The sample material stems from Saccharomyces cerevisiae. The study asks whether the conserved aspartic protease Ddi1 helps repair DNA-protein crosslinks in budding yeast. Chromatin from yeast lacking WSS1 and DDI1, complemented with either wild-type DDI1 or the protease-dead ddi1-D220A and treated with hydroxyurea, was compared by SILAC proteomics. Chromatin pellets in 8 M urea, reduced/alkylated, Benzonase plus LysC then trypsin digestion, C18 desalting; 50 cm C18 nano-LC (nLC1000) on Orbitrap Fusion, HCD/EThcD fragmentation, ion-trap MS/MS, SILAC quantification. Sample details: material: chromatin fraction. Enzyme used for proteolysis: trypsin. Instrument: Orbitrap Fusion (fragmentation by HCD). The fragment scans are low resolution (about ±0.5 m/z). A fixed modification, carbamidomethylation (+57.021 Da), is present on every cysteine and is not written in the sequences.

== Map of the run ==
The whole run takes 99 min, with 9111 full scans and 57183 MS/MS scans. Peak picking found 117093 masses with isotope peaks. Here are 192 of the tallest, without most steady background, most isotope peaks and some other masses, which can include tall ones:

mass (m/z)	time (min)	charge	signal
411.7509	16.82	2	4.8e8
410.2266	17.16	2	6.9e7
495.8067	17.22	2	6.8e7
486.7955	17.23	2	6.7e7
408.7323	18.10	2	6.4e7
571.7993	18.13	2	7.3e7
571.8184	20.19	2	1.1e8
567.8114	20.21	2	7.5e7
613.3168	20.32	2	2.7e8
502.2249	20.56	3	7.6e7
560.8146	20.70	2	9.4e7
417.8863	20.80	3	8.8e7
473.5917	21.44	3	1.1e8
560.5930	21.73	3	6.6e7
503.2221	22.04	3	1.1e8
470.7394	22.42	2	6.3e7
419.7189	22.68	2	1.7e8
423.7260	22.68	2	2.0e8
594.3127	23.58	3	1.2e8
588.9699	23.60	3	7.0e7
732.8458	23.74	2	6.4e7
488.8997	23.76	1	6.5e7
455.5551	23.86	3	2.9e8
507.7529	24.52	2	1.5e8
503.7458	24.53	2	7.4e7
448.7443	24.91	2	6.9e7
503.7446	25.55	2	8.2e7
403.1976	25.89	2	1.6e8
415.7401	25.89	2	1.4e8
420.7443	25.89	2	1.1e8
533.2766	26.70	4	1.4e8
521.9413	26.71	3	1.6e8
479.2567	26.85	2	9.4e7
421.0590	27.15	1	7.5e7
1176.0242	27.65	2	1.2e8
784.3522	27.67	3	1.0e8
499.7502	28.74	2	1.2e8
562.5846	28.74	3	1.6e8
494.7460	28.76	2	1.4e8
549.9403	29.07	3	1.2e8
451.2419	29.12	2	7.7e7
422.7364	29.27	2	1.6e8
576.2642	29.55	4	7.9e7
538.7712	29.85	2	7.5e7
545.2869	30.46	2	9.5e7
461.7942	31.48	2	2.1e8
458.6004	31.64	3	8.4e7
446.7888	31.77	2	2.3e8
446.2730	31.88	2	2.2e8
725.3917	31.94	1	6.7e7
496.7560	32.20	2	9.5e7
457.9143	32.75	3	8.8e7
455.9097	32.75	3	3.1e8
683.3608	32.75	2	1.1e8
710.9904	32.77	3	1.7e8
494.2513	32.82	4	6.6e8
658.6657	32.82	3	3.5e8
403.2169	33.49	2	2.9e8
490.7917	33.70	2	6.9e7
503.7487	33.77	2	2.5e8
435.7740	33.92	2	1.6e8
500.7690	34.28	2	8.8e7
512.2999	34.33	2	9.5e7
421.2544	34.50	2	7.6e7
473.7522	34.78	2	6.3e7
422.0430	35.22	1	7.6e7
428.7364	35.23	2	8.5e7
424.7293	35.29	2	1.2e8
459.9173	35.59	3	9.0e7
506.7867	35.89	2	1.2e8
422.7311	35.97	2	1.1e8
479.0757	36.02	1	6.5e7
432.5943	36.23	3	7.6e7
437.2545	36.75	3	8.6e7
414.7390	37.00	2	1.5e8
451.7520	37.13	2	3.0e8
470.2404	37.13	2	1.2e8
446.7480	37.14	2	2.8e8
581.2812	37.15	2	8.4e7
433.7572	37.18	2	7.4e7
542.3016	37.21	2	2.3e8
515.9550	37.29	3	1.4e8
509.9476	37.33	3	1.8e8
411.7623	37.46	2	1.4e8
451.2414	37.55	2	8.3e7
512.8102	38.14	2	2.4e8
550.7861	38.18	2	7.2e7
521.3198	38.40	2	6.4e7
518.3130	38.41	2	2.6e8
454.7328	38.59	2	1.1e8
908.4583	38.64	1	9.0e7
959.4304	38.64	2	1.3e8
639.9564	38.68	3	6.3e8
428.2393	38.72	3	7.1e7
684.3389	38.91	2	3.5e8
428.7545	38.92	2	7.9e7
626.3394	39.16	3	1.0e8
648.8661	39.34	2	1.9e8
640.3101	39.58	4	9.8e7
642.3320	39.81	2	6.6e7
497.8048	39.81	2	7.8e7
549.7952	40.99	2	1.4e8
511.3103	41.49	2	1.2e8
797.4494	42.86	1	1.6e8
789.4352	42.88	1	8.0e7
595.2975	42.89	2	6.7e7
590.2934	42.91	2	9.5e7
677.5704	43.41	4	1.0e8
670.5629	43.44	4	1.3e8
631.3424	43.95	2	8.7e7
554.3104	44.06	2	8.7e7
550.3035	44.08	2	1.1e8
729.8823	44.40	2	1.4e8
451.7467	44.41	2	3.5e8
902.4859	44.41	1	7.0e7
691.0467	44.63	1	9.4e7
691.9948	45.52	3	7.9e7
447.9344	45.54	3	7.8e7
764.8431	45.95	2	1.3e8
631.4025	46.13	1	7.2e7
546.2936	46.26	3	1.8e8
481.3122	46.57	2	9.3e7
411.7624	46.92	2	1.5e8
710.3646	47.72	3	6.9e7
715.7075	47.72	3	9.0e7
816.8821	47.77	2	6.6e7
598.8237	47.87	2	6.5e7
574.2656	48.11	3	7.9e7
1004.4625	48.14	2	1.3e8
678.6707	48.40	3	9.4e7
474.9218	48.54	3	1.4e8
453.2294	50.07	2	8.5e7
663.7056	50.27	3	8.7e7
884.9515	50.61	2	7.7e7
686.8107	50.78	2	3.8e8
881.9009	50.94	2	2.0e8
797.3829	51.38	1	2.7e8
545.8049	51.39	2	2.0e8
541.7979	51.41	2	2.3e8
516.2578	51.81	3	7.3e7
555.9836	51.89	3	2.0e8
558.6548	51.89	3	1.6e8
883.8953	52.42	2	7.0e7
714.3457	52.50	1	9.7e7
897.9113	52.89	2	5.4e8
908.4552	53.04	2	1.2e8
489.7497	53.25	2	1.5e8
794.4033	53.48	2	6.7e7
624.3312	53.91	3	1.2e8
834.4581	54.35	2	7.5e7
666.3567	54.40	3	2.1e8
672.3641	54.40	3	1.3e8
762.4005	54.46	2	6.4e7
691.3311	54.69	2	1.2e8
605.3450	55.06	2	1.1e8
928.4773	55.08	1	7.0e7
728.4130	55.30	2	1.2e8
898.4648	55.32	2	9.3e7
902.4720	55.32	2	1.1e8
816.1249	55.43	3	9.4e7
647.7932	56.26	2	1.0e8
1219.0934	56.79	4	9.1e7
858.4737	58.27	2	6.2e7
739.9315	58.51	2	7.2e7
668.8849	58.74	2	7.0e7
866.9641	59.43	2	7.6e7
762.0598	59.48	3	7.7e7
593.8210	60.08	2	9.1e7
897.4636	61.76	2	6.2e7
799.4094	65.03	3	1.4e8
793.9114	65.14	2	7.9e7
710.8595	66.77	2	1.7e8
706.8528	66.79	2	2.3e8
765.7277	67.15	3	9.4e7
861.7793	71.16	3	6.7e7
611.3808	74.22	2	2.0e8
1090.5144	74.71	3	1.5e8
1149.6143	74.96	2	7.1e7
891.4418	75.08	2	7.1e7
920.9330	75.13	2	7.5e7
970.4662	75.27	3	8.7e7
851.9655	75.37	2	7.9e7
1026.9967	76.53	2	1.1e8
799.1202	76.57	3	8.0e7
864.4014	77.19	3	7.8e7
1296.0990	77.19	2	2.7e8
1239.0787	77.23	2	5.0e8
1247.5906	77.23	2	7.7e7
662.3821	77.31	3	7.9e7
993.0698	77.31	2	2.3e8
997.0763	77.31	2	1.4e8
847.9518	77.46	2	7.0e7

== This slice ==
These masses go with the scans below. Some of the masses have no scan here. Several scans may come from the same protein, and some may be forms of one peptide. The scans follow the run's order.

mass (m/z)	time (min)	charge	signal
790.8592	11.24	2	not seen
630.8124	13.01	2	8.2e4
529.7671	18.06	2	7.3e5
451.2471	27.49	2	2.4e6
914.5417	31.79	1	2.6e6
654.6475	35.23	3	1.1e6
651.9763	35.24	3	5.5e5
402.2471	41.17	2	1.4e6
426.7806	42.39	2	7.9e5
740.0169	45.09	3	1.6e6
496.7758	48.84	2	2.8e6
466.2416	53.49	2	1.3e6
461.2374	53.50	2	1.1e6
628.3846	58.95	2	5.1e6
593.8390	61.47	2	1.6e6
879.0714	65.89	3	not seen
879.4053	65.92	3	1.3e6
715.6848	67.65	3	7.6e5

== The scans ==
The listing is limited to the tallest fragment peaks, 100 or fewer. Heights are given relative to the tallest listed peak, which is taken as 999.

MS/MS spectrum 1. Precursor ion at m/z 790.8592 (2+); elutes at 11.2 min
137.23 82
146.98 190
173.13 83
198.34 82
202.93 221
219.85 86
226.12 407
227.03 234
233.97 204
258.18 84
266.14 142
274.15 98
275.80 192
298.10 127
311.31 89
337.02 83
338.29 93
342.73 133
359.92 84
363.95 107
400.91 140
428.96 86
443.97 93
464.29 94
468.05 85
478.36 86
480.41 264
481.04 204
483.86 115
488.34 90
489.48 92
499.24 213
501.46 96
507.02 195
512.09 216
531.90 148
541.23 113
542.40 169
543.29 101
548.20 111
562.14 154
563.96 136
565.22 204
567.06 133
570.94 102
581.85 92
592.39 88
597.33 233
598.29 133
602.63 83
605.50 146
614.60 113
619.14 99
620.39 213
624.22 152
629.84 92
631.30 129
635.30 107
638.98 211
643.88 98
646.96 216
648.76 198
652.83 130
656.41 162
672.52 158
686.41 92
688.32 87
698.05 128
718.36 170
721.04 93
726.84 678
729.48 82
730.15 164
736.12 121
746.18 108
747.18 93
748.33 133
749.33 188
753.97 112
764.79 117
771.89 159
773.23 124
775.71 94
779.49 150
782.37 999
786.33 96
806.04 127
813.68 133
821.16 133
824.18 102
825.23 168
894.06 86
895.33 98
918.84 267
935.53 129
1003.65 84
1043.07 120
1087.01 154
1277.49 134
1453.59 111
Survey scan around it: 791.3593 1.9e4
Call: KPEECASSSESIEK (98%)
From: RNA-binding suppressor of PAS kinase protein 1 (RBS1, Q05672)
Assigned peaks: 146.98 (y1 +K), 726.84 (y13^2), 226.12 (b2 +KP), 337.02 (b3-H2O), 698.05 (b6-NH3)

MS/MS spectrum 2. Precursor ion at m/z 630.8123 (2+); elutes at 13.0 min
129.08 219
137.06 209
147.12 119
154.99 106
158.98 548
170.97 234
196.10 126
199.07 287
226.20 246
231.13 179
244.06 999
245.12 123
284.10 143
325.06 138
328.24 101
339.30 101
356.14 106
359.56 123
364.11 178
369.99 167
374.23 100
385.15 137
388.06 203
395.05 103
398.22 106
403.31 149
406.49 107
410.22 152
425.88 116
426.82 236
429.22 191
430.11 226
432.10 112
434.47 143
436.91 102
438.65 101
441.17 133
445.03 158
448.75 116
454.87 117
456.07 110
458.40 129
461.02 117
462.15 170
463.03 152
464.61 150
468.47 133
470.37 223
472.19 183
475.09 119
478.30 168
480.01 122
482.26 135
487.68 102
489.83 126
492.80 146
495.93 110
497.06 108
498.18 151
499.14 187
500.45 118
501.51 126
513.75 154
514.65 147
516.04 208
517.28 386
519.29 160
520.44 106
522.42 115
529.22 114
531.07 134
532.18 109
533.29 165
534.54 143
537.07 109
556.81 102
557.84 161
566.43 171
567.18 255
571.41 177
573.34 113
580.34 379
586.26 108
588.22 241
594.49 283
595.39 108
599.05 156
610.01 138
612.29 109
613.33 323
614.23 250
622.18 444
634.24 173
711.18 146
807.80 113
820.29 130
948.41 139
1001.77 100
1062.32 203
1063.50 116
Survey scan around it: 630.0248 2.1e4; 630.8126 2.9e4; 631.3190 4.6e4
Call: TPNSNLTANSNK (99%)
From: RNA-binding suppressor of PAS kinase protein 1 (RBS1, Q05672)
Assigned peaks: 147.12 (y1 +K), 462.15 (y4 +NSN), 533.29 (y5 +A), 634.24 (y6 +T), 948.41 (y9 +SNL), 580.34 (y11^2 +PN), 199.07 (b2 +TP), 129.08 (y1-H2O), 244.06 (y2-NH3), 170.97 (a2), 622.18 (precursor-H2O^2)

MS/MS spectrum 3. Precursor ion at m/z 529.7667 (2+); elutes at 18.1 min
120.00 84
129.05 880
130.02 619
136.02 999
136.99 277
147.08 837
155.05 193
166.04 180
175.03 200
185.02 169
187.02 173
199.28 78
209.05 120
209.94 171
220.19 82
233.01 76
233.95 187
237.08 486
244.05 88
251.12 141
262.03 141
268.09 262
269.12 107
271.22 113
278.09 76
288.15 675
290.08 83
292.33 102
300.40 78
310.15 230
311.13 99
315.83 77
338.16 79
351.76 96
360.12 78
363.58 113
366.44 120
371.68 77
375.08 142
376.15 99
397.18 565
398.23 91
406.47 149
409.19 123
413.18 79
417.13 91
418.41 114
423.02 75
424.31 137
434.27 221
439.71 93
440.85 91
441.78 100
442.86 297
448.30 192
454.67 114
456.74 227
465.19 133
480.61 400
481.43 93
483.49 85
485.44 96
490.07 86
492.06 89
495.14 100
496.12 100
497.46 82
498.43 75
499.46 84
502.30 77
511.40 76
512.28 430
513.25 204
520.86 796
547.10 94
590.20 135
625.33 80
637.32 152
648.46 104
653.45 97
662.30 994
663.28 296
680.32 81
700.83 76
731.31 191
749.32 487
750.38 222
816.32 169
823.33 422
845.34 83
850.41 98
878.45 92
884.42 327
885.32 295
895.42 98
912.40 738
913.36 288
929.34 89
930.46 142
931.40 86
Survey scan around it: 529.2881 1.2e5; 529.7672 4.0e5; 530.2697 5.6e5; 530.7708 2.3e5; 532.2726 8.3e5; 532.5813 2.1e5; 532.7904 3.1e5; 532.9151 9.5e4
Call: YNRLDSYK (99%)
From: Large ribosomal subunit protein uL23 (RPL25, P04456)
Assigned peaks: 147.08 (y1 +K), 310.15 (y2 +Y), 397.18 (y3 +S), 512.28 (y4 +D), 625.33 (y5 +L), 895.42 (y7 +NR), 278.09 (b2 +YN), 434.27 (b3 +R), 662.30 (b5 +LD), 749.32 (b6 +S), 912.40 (b7 +Y), 129.05 (y1-H2O), 495.14 (y4-NH3), 878.45 (y7-NH3), 417.13 (b3-NH3), 731.31 (b6-H2O), 520.86 (precursor-H2O^2), 398.23 (y3 M+1), 663.28 (b5 M+1), 750.38 (b6 M+1), 913.36 (b7 M+1)

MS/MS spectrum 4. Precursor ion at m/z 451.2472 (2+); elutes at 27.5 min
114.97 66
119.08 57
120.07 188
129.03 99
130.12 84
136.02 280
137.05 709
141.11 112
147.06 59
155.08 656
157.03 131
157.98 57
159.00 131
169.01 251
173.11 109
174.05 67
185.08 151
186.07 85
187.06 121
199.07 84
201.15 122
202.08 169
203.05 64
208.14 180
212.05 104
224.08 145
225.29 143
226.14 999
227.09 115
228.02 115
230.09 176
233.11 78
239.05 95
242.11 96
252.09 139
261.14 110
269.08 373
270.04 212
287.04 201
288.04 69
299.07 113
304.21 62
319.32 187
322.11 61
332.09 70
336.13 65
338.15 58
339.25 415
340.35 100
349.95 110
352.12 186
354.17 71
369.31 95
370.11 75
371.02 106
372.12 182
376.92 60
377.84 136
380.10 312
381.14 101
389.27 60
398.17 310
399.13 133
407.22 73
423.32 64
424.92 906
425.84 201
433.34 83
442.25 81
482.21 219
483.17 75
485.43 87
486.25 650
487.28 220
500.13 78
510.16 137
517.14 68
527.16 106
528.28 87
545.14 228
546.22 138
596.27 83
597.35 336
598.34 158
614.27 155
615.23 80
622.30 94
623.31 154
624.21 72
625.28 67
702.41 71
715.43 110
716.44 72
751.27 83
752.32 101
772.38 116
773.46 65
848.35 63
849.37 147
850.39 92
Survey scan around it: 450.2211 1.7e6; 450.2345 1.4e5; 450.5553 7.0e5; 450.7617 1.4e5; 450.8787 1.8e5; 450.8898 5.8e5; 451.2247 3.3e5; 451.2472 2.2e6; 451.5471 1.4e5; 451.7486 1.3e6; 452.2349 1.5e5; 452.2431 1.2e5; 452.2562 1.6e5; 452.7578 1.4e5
Call: EGTQFLAK[Label:13C(6)15N(2)] (99%)
From: Protein transport protein SSS1 (SSS1, P35179)
Assigned peaks: 155.08 (y1 +K[Label:13C(6)15N(2)]), 226.14 (y2 +A), 339.25 (y3 +L), 486.25 (y4 +F), 614.27 (y5 +Q), 715.43 (y6 +T), 772.38 (y7 +G), 187.06 (b2 +EG), 137.05 (y1-H2O), 208.14 (y2-H2O), 322.11 (y3-NH3), 169.01 (b2-H2O), 398.17 (b4-H2O), 545.14 (b5-H2O), 159.00 (a2), 442.25 (precursor-H2O^2), 120.07 (imm F), 487.28 (y4 M+1), 615.23 (y5 M+1), 773.46 (y7 M+1)

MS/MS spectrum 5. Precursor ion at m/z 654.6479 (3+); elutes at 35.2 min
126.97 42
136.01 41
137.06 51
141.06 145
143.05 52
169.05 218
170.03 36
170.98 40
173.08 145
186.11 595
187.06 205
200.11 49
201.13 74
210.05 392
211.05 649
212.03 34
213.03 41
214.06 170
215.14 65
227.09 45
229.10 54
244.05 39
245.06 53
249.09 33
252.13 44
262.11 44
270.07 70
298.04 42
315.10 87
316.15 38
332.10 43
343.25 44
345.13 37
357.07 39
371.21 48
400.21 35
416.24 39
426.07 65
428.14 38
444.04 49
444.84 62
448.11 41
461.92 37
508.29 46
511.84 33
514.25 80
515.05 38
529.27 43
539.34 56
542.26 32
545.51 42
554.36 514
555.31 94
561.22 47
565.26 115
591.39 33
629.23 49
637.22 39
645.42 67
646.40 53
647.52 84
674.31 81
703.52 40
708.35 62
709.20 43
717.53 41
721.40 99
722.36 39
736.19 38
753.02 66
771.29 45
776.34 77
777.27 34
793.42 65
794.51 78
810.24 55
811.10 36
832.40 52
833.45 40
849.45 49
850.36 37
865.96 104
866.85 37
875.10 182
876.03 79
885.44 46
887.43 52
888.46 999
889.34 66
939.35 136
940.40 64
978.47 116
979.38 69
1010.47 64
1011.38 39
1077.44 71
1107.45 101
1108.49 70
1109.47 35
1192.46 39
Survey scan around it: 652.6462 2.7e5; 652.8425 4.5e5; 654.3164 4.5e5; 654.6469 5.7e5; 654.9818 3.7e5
Call: NVEDAQLDVEQGVGHTDK[Label:13C(6)15N(2)] (99%)
From: Protein SSO1 (SSO1, P32867)
Assigned peaks: 270.07 (y2 +DK[Label:13C(6)15N(2)]), 371.21 (y3 +T), 508.29 (y4 +H), 565.26 (y5 +G), 721.40 (y7 +GV), 849.45 (y8 +Q), 978.47 (y9 +E), 1077.44 (y10 +V), 1192.46 (y11 +D), 875.10 (y16^2), 214.06 (b2 +NV), 343.25 (b3 +E), 529.27 (b5 +DA), 885.44 (b8 +QLD), 252.13 (y2-H2O), 865.96 (y16-H2O^2), 186.11 (a2), 315.10 (a3), 722.36 (y7 M+1), 979.38 (y9 M+1)

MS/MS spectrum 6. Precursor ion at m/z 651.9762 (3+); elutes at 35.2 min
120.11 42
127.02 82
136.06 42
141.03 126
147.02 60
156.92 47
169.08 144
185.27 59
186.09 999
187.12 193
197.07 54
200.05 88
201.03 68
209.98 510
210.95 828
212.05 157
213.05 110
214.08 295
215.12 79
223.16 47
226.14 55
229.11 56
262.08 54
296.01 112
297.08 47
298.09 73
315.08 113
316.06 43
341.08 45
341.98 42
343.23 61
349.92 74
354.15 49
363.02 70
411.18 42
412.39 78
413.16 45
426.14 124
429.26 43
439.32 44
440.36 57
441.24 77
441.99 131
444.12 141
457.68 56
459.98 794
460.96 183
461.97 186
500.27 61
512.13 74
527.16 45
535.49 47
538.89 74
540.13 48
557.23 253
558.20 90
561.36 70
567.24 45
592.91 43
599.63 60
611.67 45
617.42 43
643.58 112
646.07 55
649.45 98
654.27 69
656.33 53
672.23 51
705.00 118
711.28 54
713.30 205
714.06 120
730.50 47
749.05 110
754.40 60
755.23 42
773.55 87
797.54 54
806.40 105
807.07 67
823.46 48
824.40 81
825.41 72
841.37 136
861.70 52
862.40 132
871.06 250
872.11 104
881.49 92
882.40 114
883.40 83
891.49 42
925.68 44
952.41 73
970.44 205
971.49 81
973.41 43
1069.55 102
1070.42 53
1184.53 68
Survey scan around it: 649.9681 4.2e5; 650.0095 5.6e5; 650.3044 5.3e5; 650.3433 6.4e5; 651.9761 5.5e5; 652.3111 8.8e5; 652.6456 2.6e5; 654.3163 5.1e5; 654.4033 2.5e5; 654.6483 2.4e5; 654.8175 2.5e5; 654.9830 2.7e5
Compared with scan 5, this peptide measures about 8.02 Da lighter. Shared peaks include scan 5's b2 and b3. Shifted by that mass: that scan's y2 to 262.08, y4 to 500.27, y5 to 557.23, y7 to 713.30, y8 to 841.37.
Call: NVEDAQLDVEQGVGHTDK (99%)
From: Protein SSO1 (SSO1, P32867)
Assigned peaks: 147.02 (y1 +K), 262.08 (y2 +D), 500.27 (y4 +HT), 557.23 (y5 +G), 656.33 (y6 +V), 713.30 (y7 +G), 841.37 (y8 +Q), 970.44 (y9 +E), 1069.55 (y10 +V), 1184.53 (y11 +D), 592.91 (y11^2), 649.45 (y12^2 +L), 749.05 (y14^2 +AQ), 806.40 (y15^2 +D), 871.06 (y16^2 +E), 214.08 (b2 +NV), 343.23 (b3 +E), 823.46 (y8-H2O), 824.40 (y8-NH3), 952.41 (y9-H2O), 197.07 (b2-NH3), 512.13 (b5-NH3), 186.09 (a2), 315.08 (a3), 862.40 (y16-NH3^2 or y16-H2O^2), 558.20 (y5 M+1), 971.49 (y9 M+1), 1070.42 (y10 M+1)

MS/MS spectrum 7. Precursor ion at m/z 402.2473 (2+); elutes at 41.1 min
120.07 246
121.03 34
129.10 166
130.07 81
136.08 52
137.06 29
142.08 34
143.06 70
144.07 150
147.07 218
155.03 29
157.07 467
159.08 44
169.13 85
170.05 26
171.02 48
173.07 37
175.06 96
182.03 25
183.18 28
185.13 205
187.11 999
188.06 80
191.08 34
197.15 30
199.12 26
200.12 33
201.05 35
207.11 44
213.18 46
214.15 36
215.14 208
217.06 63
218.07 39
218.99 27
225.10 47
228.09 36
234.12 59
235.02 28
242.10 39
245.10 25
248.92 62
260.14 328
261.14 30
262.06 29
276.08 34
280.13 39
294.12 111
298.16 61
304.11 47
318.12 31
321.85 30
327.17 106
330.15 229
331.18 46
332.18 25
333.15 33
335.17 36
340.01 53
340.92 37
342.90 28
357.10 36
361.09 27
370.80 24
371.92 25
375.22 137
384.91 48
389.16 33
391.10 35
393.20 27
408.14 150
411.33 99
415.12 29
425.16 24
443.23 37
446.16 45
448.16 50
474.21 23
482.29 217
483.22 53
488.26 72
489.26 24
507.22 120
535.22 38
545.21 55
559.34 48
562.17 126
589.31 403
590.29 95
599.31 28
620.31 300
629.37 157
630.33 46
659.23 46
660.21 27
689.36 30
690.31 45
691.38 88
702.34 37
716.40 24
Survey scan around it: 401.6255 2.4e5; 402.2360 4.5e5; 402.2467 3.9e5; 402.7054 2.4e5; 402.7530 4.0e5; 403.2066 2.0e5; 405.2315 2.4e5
Call: TLTLDLK (98%)
From: Actin-related protein 7 (ARP7, Q12406)
Assigned peaks: 147.07 (y1 +K), 260.14 (y2 +L), 375.22 (y3 +D), 488.26 (y4 +L), 589.31 (y5 +T), 215.14 (b2 +TL), 129.10 (y1-H2O), 242.10 (y2-H2O), 197.15 (b2-H2O), 298.16 (b3-H2O), 187.11 (a2), 629.37 (a6), 489.26 (y4 M+1), 590.29 (y5 M+1)

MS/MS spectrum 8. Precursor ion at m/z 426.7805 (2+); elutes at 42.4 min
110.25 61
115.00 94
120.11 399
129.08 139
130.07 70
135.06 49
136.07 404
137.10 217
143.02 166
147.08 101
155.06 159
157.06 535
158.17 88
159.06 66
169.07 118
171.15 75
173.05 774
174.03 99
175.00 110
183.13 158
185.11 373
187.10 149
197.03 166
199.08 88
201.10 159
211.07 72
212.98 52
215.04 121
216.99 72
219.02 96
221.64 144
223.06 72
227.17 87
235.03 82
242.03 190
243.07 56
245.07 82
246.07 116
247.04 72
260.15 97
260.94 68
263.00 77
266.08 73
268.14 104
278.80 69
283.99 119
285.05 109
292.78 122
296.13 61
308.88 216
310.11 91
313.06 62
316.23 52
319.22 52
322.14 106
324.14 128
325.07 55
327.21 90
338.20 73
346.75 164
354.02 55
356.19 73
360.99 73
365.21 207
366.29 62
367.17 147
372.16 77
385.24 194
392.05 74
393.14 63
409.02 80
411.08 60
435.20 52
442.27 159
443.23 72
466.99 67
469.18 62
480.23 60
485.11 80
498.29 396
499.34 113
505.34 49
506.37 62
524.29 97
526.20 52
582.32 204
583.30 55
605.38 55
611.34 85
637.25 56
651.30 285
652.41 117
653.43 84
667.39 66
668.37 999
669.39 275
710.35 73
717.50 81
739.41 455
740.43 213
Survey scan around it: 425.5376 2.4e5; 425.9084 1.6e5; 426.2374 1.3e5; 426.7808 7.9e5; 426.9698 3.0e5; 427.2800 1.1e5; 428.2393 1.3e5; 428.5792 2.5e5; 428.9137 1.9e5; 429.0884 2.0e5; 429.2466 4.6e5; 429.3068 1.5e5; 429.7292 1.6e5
Call: LAGLLTVR[Label:13C(6)15N(4)] (99%)
From: Homocitrate dehydratase, mitochondrial (ACO2, P39533)
Assigned peaks: 385.24 (y3 +TVR[Label:13C(6)15N(4)]), 498.29 (y4 +L), 611.34 (y5 +L), 668.37 (y6 +G), 739.41 (y7 +A), 242.03 (b3 +LAG), 367.17 (y3-H2O), 480.23 (y4-H2O), 157.06 (a2), 185.11 (y1 or b2), 499.34 (y4 M+1), 669.39 (y6 M+1), 740.43 (y7 M+1)

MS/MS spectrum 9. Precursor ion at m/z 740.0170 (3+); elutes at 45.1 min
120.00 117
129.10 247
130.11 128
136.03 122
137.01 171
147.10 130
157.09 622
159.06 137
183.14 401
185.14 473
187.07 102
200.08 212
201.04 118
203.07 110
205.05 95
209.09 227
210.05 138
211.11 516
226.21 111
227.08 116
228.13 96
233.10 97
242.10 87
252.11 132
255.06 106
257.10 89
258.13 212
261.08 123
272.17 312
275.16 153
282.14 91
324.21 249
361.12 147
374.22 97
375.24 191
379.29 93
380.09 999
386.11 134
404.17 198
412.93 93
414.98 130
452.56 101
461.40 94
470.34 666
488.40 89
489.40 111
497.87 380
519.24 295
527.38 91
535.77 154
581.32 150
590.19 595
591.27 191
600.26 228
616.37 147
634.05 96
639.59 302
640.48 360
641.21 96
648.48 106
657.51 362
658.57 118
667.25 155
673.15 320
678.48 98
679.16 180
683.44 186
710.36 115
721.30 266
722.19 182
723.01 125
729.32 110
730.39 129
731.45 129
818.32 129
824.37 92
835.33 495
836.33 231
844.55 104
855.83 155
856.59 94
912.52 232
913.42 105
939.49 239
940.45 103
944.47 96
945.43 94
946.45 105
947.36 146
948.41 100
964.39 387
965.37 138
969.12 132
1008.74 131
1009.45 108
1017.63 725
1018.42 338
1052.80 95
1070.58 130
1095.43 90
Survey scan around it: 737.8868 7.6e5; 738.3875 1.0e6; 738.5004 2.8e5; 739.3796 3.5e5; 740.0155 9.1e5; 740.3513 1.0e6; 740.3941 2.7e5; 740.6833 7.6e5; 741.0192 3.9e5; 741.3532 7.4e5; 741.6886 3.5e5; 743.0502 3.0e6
Call: LAPLIKEENDMENMADEQK (99%)
From: Actin-related protein 7 (ARP7, Q12406)
Assigned peaks: 147.10 (y1 +K), 275.16 (y2 +Q), 404.17 (y3 +E), 519.24 (y4 +D), 590.19 (y5 +A), 721.30 (y6 +M), 835.33 (y7 +N), 964.39 (y8 +E), 1095.43 (y9 +M), 855.83 (y14^2), 912.52 (y15^2 +I), 969.12 (y16^2 +L), 1017.63 (y17^2 +P), 185.14 (b2 +LA), 282.14 (b3 +P), 129.10 (y1-H2O), 257.10 (y2-H2O), 258.13 (y2-NH3), 818.32 (y7-NH3), 947.36 (y8-NH3), 157.09 (a2), 591.27 (y5 M+1), 836.33 (y7 M+1), 948.41 (y8-NH3 M+1), 965.37 (y8 M+1)

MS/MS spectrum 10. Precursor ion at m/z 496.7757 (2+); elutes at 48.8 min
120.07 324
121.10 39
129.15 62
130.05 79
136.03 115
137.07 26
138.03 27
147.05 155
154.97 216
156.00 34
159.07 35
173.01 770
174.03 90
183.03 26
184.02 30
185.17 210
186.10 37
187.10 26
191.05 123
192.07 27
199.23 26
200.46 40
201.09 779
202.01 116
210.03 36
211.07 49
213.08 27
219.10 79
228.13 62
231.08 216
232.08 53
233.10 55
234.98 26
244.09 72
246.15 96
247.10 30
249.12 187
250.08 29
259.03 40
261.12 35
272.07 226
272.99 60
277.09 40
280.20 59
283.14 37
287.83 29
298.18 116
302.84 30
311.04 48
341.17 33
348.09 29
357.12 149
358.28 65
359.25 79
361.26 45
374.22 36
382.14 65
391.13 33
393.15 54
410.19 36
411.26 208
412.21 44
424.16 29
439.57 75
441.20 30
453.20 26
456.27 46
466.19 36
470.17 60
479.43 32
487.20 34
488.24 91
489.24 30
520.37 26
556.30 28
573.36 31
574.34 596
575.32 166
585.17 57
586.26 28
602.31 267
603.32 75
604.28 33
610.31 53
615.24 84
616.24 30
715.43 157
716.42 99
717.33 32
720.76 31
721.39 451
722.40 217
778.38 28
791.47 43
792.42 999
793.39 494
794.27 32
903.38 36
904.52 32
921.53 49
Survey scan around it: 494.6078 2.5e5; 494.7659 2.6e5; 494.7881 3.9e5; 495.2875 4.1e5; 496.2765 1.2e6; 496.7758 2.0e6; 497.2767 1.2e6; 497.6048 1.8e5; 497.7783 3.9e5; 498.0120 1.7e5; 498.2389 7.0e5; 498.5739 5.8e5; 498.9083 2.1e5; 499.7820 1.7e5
Call: AEAFYILR[Label:13C(6)15N(4)] (99%)
From: Actin-related protein 2/3 complex subunit 4 (ARC19, P33204)
Assigned peaks: 185.17 (y1 +R[Label:13C(6)15N(4)]), 298.18 (y2 +L), 411.26 (y3 +I), 574.34 (y4 +Y), 721.39 (y5 +F), 792.42 (y6 +A), 921.53 (y7 +E), 201.09 (b2 +AE), 272.07 (b3 +A), 280.20 (y2-H2O), 183.03 (b2-H2O), 173.01 (a2), 244.09 (a3), 120.07 (imm F), 136.03 (imm Y), 412.21 (y3 M+1), 575.32 (y4 M+1), 722.40 (y5 M+1), 793.39 (y6 M+1)

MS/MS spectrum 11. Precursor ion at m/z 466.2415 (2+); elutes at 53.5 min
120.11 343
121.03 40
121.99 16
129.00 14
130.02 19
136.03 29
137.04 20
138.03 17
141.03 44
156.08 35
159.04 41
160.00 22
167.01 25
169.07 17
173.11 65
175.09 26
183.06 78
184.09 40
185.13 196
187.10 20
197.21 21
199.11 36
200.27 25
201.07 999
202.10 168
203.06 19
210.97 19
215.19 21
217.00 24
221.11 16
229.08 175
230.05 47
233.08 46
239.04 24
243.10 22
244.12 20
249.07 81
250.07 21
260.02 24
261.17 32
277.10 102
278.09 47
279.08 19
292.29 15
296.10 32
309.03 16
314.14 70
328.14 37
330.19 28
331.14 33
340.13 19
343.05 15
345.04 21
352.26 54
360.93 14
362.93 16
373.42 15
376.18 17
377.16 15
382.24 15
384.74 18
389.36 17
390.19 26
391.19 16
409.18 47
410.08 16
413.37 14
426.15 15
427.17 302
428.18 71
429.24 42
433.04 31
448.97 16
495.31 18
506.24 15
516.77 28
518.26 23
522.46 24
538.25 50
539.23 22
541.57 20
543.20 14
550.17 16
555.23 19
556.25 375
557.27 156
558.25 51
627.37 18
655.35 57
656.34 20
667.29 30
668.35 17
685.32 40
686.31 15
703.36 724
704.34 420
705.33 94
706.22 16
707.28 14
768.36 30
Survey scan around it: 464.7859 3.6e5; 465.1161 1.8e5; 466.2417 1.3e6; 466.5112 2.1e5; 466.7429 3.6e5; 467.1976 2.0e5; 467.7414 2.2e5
Call: DLFELER[Label:13C(6)15N(4)] (99%)
From: Actin-related protein 7 (ARP7, Q12406)
Assigned peaks: 185.13 (y1 +R[Label:13C(6)15N(4)]), 314.14 (y2 +E), 427.17 (y3 +L), 556.25 (y4 +E), 703.36 (y5 +F), 229.08 (b2 +DL), 296.10 (y2-H2O), 538.25 (y4-H2O), 685.32 (y5-H2O), 201.07 (a2), 120.11 (imm F), 428.18 (y3 M+1), 557.27 (y4 M+1), 704.34 (y5 M+1)

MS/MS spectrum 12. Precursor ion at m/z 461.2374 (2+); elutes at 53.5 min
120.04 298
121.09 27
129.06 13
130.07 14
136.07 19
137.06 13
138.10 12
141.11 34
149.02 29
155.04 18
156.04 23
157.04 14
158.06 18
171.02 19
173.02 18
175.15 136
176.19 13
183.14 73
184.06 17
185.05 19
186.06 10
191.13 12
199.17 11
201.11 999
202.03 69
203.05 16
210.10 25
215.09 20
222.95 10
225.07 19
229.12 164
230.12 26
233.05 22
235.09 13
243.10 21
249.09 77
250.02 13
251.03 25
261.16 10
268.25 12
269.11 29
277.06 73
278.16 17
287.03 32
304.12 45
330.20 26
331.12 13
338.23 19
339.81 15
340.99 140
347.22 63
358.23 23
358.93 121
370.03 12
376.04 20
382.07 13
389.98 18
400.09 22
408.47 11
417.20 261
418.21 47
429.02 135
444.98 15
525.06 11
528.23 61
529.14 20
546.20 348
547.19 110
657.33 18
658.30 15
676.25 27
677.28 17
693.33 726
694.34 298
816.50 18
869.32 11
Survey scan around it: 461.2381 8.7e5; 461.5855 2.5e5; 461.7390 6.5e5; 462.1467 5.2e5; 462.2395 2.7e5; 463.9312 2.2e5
Relative to scan 11, the neutral mass is about 10.01 Da lighter. The peaks in common include scan 11's b2. Shifted by that mass: that scan's y1 to 175.15, y2 to 304.12, y3 to 417.20, y4 to 546.20, y5 to 693.33.
Call: DLFELER (99%)
From: Actin-related protein 7 (ARP7, Q12406)
Assigned peaks: 175.15 (y1 +R), 304.12 (y2 +E), 417.20 (y3 +L), 546.20 (y4 +E), 693.33 (y5 +F), 347.22 (y5^2), 229.12 (b2 +DL), 287.03 (y2-NH3), 400.09 (y3-NH3), 528.23 (y4-H2O), 676.25 (y5-NH3), 358.23 (b3-H2O), 201.11 (a2), 120.04 (imm F), 418.21 (y3 M+1), 529.14 (y4-H2O M+1), 547.19 (y4 M+1), 694.34 (y5 M+1)

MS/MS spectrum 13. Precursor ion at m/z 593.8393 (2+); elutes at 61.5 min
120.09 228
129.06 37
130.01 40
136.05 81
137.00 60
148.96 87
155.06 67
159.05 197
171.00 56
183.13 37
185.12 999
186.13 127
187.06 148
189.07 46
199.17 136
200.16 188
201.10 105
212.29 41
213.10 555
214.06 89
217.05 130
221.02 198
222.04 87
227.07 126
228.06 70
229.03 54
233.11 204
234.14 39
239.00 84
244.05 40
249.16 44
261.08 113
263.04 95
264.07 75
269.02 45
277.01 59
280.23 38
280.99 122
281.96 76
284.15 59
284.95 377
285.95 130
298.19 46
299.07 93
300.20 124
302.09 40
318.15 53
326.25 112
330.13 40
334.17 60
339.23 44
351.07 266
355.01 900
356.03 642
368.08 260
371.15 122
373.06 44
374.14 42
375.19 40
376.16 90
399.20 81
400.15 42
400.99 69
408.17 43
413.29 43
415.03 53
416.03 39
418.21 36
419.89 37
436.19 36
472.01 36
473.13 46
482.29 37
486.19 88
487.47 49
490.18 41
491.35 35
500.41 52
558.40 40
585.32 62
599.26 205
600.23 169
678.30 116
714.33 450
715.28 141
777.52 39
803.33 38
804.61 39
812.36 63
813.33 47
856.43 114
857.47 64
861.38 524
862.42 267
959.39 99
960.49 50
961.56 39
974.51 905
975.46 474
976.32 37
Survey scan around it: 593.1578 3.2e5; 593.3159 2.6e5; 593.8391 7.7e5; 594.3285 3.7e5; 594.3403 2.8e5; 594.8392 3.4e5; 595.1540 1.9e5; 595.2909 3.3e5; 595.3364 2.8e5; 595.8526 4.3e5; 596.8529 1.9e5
Call: VILFDLDSVR[Label:13C(6)15N(4)] (99%)
From: Glycogen [starch] synthase isoform 2 (GSY2, P27472)
Assigned peaks: 284.15 (y2 +VR[Label:13C(6)15N(4)]), 371.15 (y3 +S), 486.19 (y4 +D), 599.26 (y5 +L), 300.20 (y5^2), 714.33 (y6 +D), 861.38 (y7 +F), 974.51 (y8 +L), 213.10 (b2 +VI), 326.25 (b3 +L), 298.19 (a3), 185.12 (y1 or a2), 120.09 (imm F), 715.28 (y6 M+1), 862.42 (y7 M+1), 975.46 (y8 M+1)

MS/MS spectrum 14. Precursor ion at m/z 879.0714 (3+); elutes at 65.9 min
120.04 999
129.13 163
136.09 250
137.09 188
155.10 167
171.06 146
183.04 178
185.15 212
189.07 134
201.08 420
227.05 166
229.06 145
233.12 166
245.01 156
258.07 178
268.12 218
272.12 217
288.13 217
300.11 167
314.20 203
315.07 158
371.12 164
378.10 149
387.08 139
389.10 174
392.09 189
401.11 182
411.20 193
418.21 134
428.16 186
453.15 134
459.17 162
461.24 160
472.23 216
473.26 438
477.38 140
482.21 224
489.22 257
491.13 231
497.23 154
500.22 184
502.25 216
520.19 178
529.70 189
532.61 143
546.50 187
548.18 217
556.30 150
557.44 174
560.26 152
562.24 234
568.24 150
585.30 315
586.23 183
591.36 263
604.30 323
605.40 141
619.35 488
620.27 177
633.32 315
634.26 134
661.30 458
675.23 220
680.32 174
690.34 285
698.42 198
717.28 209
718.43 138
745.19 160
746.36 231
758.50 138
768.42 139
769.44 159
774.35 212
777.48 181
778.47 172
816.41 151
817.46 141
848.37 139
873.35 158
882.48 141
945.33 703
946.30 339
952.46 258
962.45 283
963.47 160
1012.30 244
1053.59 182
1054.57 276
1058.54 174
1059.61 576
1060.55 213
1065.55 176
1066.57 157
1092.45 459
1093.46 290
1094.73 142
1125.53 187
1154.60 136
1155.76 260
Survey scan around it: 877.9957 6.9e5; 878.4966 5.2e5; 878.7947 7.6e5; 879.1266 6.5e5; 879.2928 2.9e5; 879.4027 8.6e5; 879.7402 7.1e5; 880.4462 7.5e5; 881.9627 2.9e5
Call: RTDEGGEAEFIFGTYNMIDAAAEK (99%)
From: Actin-related protein 7 (ARP7, Q12406)
Assigned peaks: 418.21 (y4), 489.22 (y5 +A), 604.30 (y6 +D), 848.37 (y8 +MI), 962.45 (y9 +N), 1125.53 (y10 +Y), 502.25 (b4), 816.41 (b8), 945.33 (b9 +E), 473.26 (b9^2), 1092.45 (b10 +F), 472.23 (y5-NH3), 633.32 (y12-H2O^2), 129.13 (a1 or y1-H2O), 258.07 (b2 or y2-H2O), 717.28 (y7 or a7), 120.04 (imm F), 136.09 (imm Y), 605.40 (y6 M+1), 946.30 (b9 M+1), 963.47 (y9 M+1), 1093.46 (b10 M+1)

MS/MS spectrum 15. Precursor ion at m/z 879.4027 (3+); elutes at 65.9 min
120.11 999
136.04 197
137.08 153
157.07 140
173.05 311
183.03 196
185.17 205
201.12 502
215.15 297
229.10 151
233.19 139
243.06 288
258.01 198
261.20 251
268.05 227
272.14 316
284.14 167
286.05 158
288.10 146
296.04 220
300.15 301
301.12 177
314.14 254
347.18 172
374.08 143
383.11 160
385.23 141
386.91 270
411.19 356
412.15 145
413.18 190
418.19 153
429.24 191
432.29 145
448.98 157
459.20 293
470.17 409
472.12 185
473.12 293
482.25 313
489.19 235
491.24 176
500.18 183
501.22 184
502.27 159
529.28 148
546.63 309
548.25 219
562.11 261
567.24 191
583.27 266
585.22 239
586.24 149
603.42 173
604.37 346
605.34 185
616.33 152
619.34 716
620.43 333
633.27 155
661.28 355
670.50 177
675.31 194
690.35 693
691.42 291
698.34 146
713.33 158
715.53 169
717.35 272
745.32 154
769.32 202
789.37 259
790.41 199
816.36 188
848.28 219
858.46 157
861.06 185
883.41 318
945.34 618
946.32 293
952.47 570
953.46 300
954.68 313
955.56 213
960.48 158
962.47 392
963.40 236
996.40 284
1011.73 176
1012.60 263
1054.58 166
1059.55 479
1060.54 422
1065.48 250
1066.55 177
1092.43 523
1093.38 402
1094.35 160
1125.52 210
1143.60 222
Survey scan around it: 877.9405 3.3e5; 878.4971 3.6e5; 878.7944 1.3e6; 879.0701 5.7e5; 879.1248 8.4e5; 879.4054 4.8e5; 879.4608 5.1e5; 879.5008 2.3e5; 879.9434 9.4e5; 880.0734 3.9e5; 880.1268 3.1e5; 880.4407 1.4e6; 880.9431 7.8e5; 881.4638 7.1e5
Call: RTDEGGEAEFIFGTYNMIDAAAEK with an M+1 precursor (95%)
From: Actin-related protein 7 (ARP7, Q12406)
Assigned peaks: 347.18 (y3 +AEK), 418.19 (y4 +A), 489.19 (y5 +A), 604.37 (y6 +D), 717.35 (y7 +I), 848.28 (y8 +M), 962.47 (y9 +N), 1125.52 (y10 +Y), 616.33 (b6), 745.32 (b7 +E), 816.36 (b8 +A), 945.34 (b9 +E), 1092.43 (b10 +F), 546.63 (b10^2), 603.42 (b11^2 +I), 120.11 (imm F), 136.04 (imm Y), 946.32 (b9 M+1), 963.40 (y9 M+1), 1093.38 (b10 M+1)

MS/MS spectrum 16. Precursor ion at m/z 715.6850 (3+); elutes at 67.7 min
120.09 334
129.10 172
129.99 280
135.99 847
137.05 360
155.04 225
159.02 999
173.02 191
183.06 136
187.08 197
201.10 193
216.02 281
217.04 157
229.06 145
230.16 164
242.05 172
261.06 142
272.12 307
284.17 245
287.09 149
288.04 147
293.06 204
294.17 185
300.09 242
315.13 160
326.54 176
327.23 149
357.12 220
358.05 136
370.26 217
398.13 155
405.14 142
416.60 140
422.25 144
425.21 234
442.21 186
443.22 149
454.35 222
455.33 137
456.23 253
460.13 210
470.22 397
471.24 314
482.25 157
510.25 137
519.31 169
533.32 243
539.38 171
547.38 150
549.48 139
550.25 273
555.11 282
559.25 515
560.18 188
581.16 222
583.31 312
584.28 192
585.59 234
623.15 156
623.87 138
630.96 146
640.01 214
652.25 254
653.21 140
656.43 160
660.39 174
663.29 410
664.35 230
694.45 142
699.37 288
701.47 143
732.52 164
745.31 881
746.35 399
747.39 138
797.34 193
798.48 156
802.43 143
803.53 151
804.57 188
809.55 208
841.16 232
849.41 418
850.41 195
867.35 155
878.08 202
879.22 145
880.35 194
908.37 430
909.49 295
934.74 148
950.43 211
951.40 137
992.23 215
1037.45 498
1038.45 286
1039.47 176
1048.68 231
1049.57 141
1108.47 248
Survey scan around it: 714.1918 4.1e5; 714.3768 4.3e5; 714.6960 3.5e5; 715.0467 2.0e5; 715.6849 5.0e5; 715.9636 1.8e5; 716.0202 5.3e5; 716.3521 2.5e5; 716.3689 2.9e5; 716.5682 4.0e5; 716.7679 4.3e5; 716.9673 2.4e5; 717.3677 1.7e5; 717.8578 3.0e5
Call: RSTDVWYEASTWIQQFK (99%)
From: Actin-related protein 7 (ARP7, Q12406)
Assigned peaks: 294.17 (y2 +FK), 422.25 (y3 +Q), 550.25 (y4 +Q), 663.29 (y5 +I), 849.41 (y6 +W), 950.43 (y7 +T), 173.02 (b3^2 +RST), 460.13 (b4 +D), 559.25 (b5 +V), 745.31 (b6 +W), 908.37 (b7 +Y), 405.14 (y3-NH3), 519.31 (b8^2 or y8^2), 1037.45 (y8 or b8), 1108.47 (b9 or y9), 120.09 (imm F), 135.99 (imm Y), 159.02 (imm W), 560.18 (b5 M+1), 664.35 (y5 M+1), 746.35 (b6 M+1), 850.41 (y6 M+1), 909.49 (b7 M+1)

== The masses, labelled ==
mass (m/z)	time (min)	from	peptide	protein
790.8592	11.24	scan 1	KPEECASSSESIEK	RBS1
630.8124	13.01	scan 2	TPNSNLTANSNK	RBS1
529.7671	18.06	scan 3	YNRLDSYK	RPL25
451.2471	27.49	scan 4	EGTQFLAK[Label:13C(6)15N(2)]	SSS1
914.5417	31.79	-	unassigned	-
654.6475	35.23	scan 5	NVEDAQLDVEQGVGHTDK[Label:13C(6)15N(2)]	SSO1
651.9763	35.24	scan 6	NVEDAQLDVEQGVGHTDK	SSO1
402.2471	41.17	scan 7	TLTLDLK	ARP7
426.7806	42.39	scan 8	LAGLLTVR[Label:13C(6)15N(4)]	ACO2
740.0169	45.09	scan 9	LAPLIKEENDMENMADEQK	ARP7
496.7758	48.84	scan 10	AEAFYILR[Label:13C(6)15N(4)]	ARC19
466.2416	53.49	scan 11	DLFELER[Label:13C(6)15N(4)]	ARP7
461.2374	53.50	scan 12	DLFELER	ARP7
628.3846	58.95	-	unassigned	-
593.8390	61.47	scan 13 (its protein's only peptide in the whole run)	VILFDLDSVR[Label:13C(6)15N(4)]	GSY2 (rests on one peptide)
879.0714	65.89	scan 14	RTDEGGEAEFIFGTYNMIDAAAEK	ARP7
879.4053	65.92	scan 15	RTDEGGEAEFIFGTYNMIDAAAEK with an M+1 precursor	ARP7
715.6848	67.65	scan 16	RSTDVWYEASTWIQQFK	ARP7

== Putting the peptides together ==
- Scans 1 and 2: 2 peptides of RNA-binding suppressor of PAS kinase protein 1 (RBS1, Q05672). These scans cover residues 106-119 and 148-159 of its 457 residues.
- Scans 7, 9, 11, 12, 14, 15 and 16: 5 peptides of Actin-related protein 7 (ARP7, Q12406). These scans cover residues 38-61, 197-232, 242-248 and 298-304 of its 477 residues.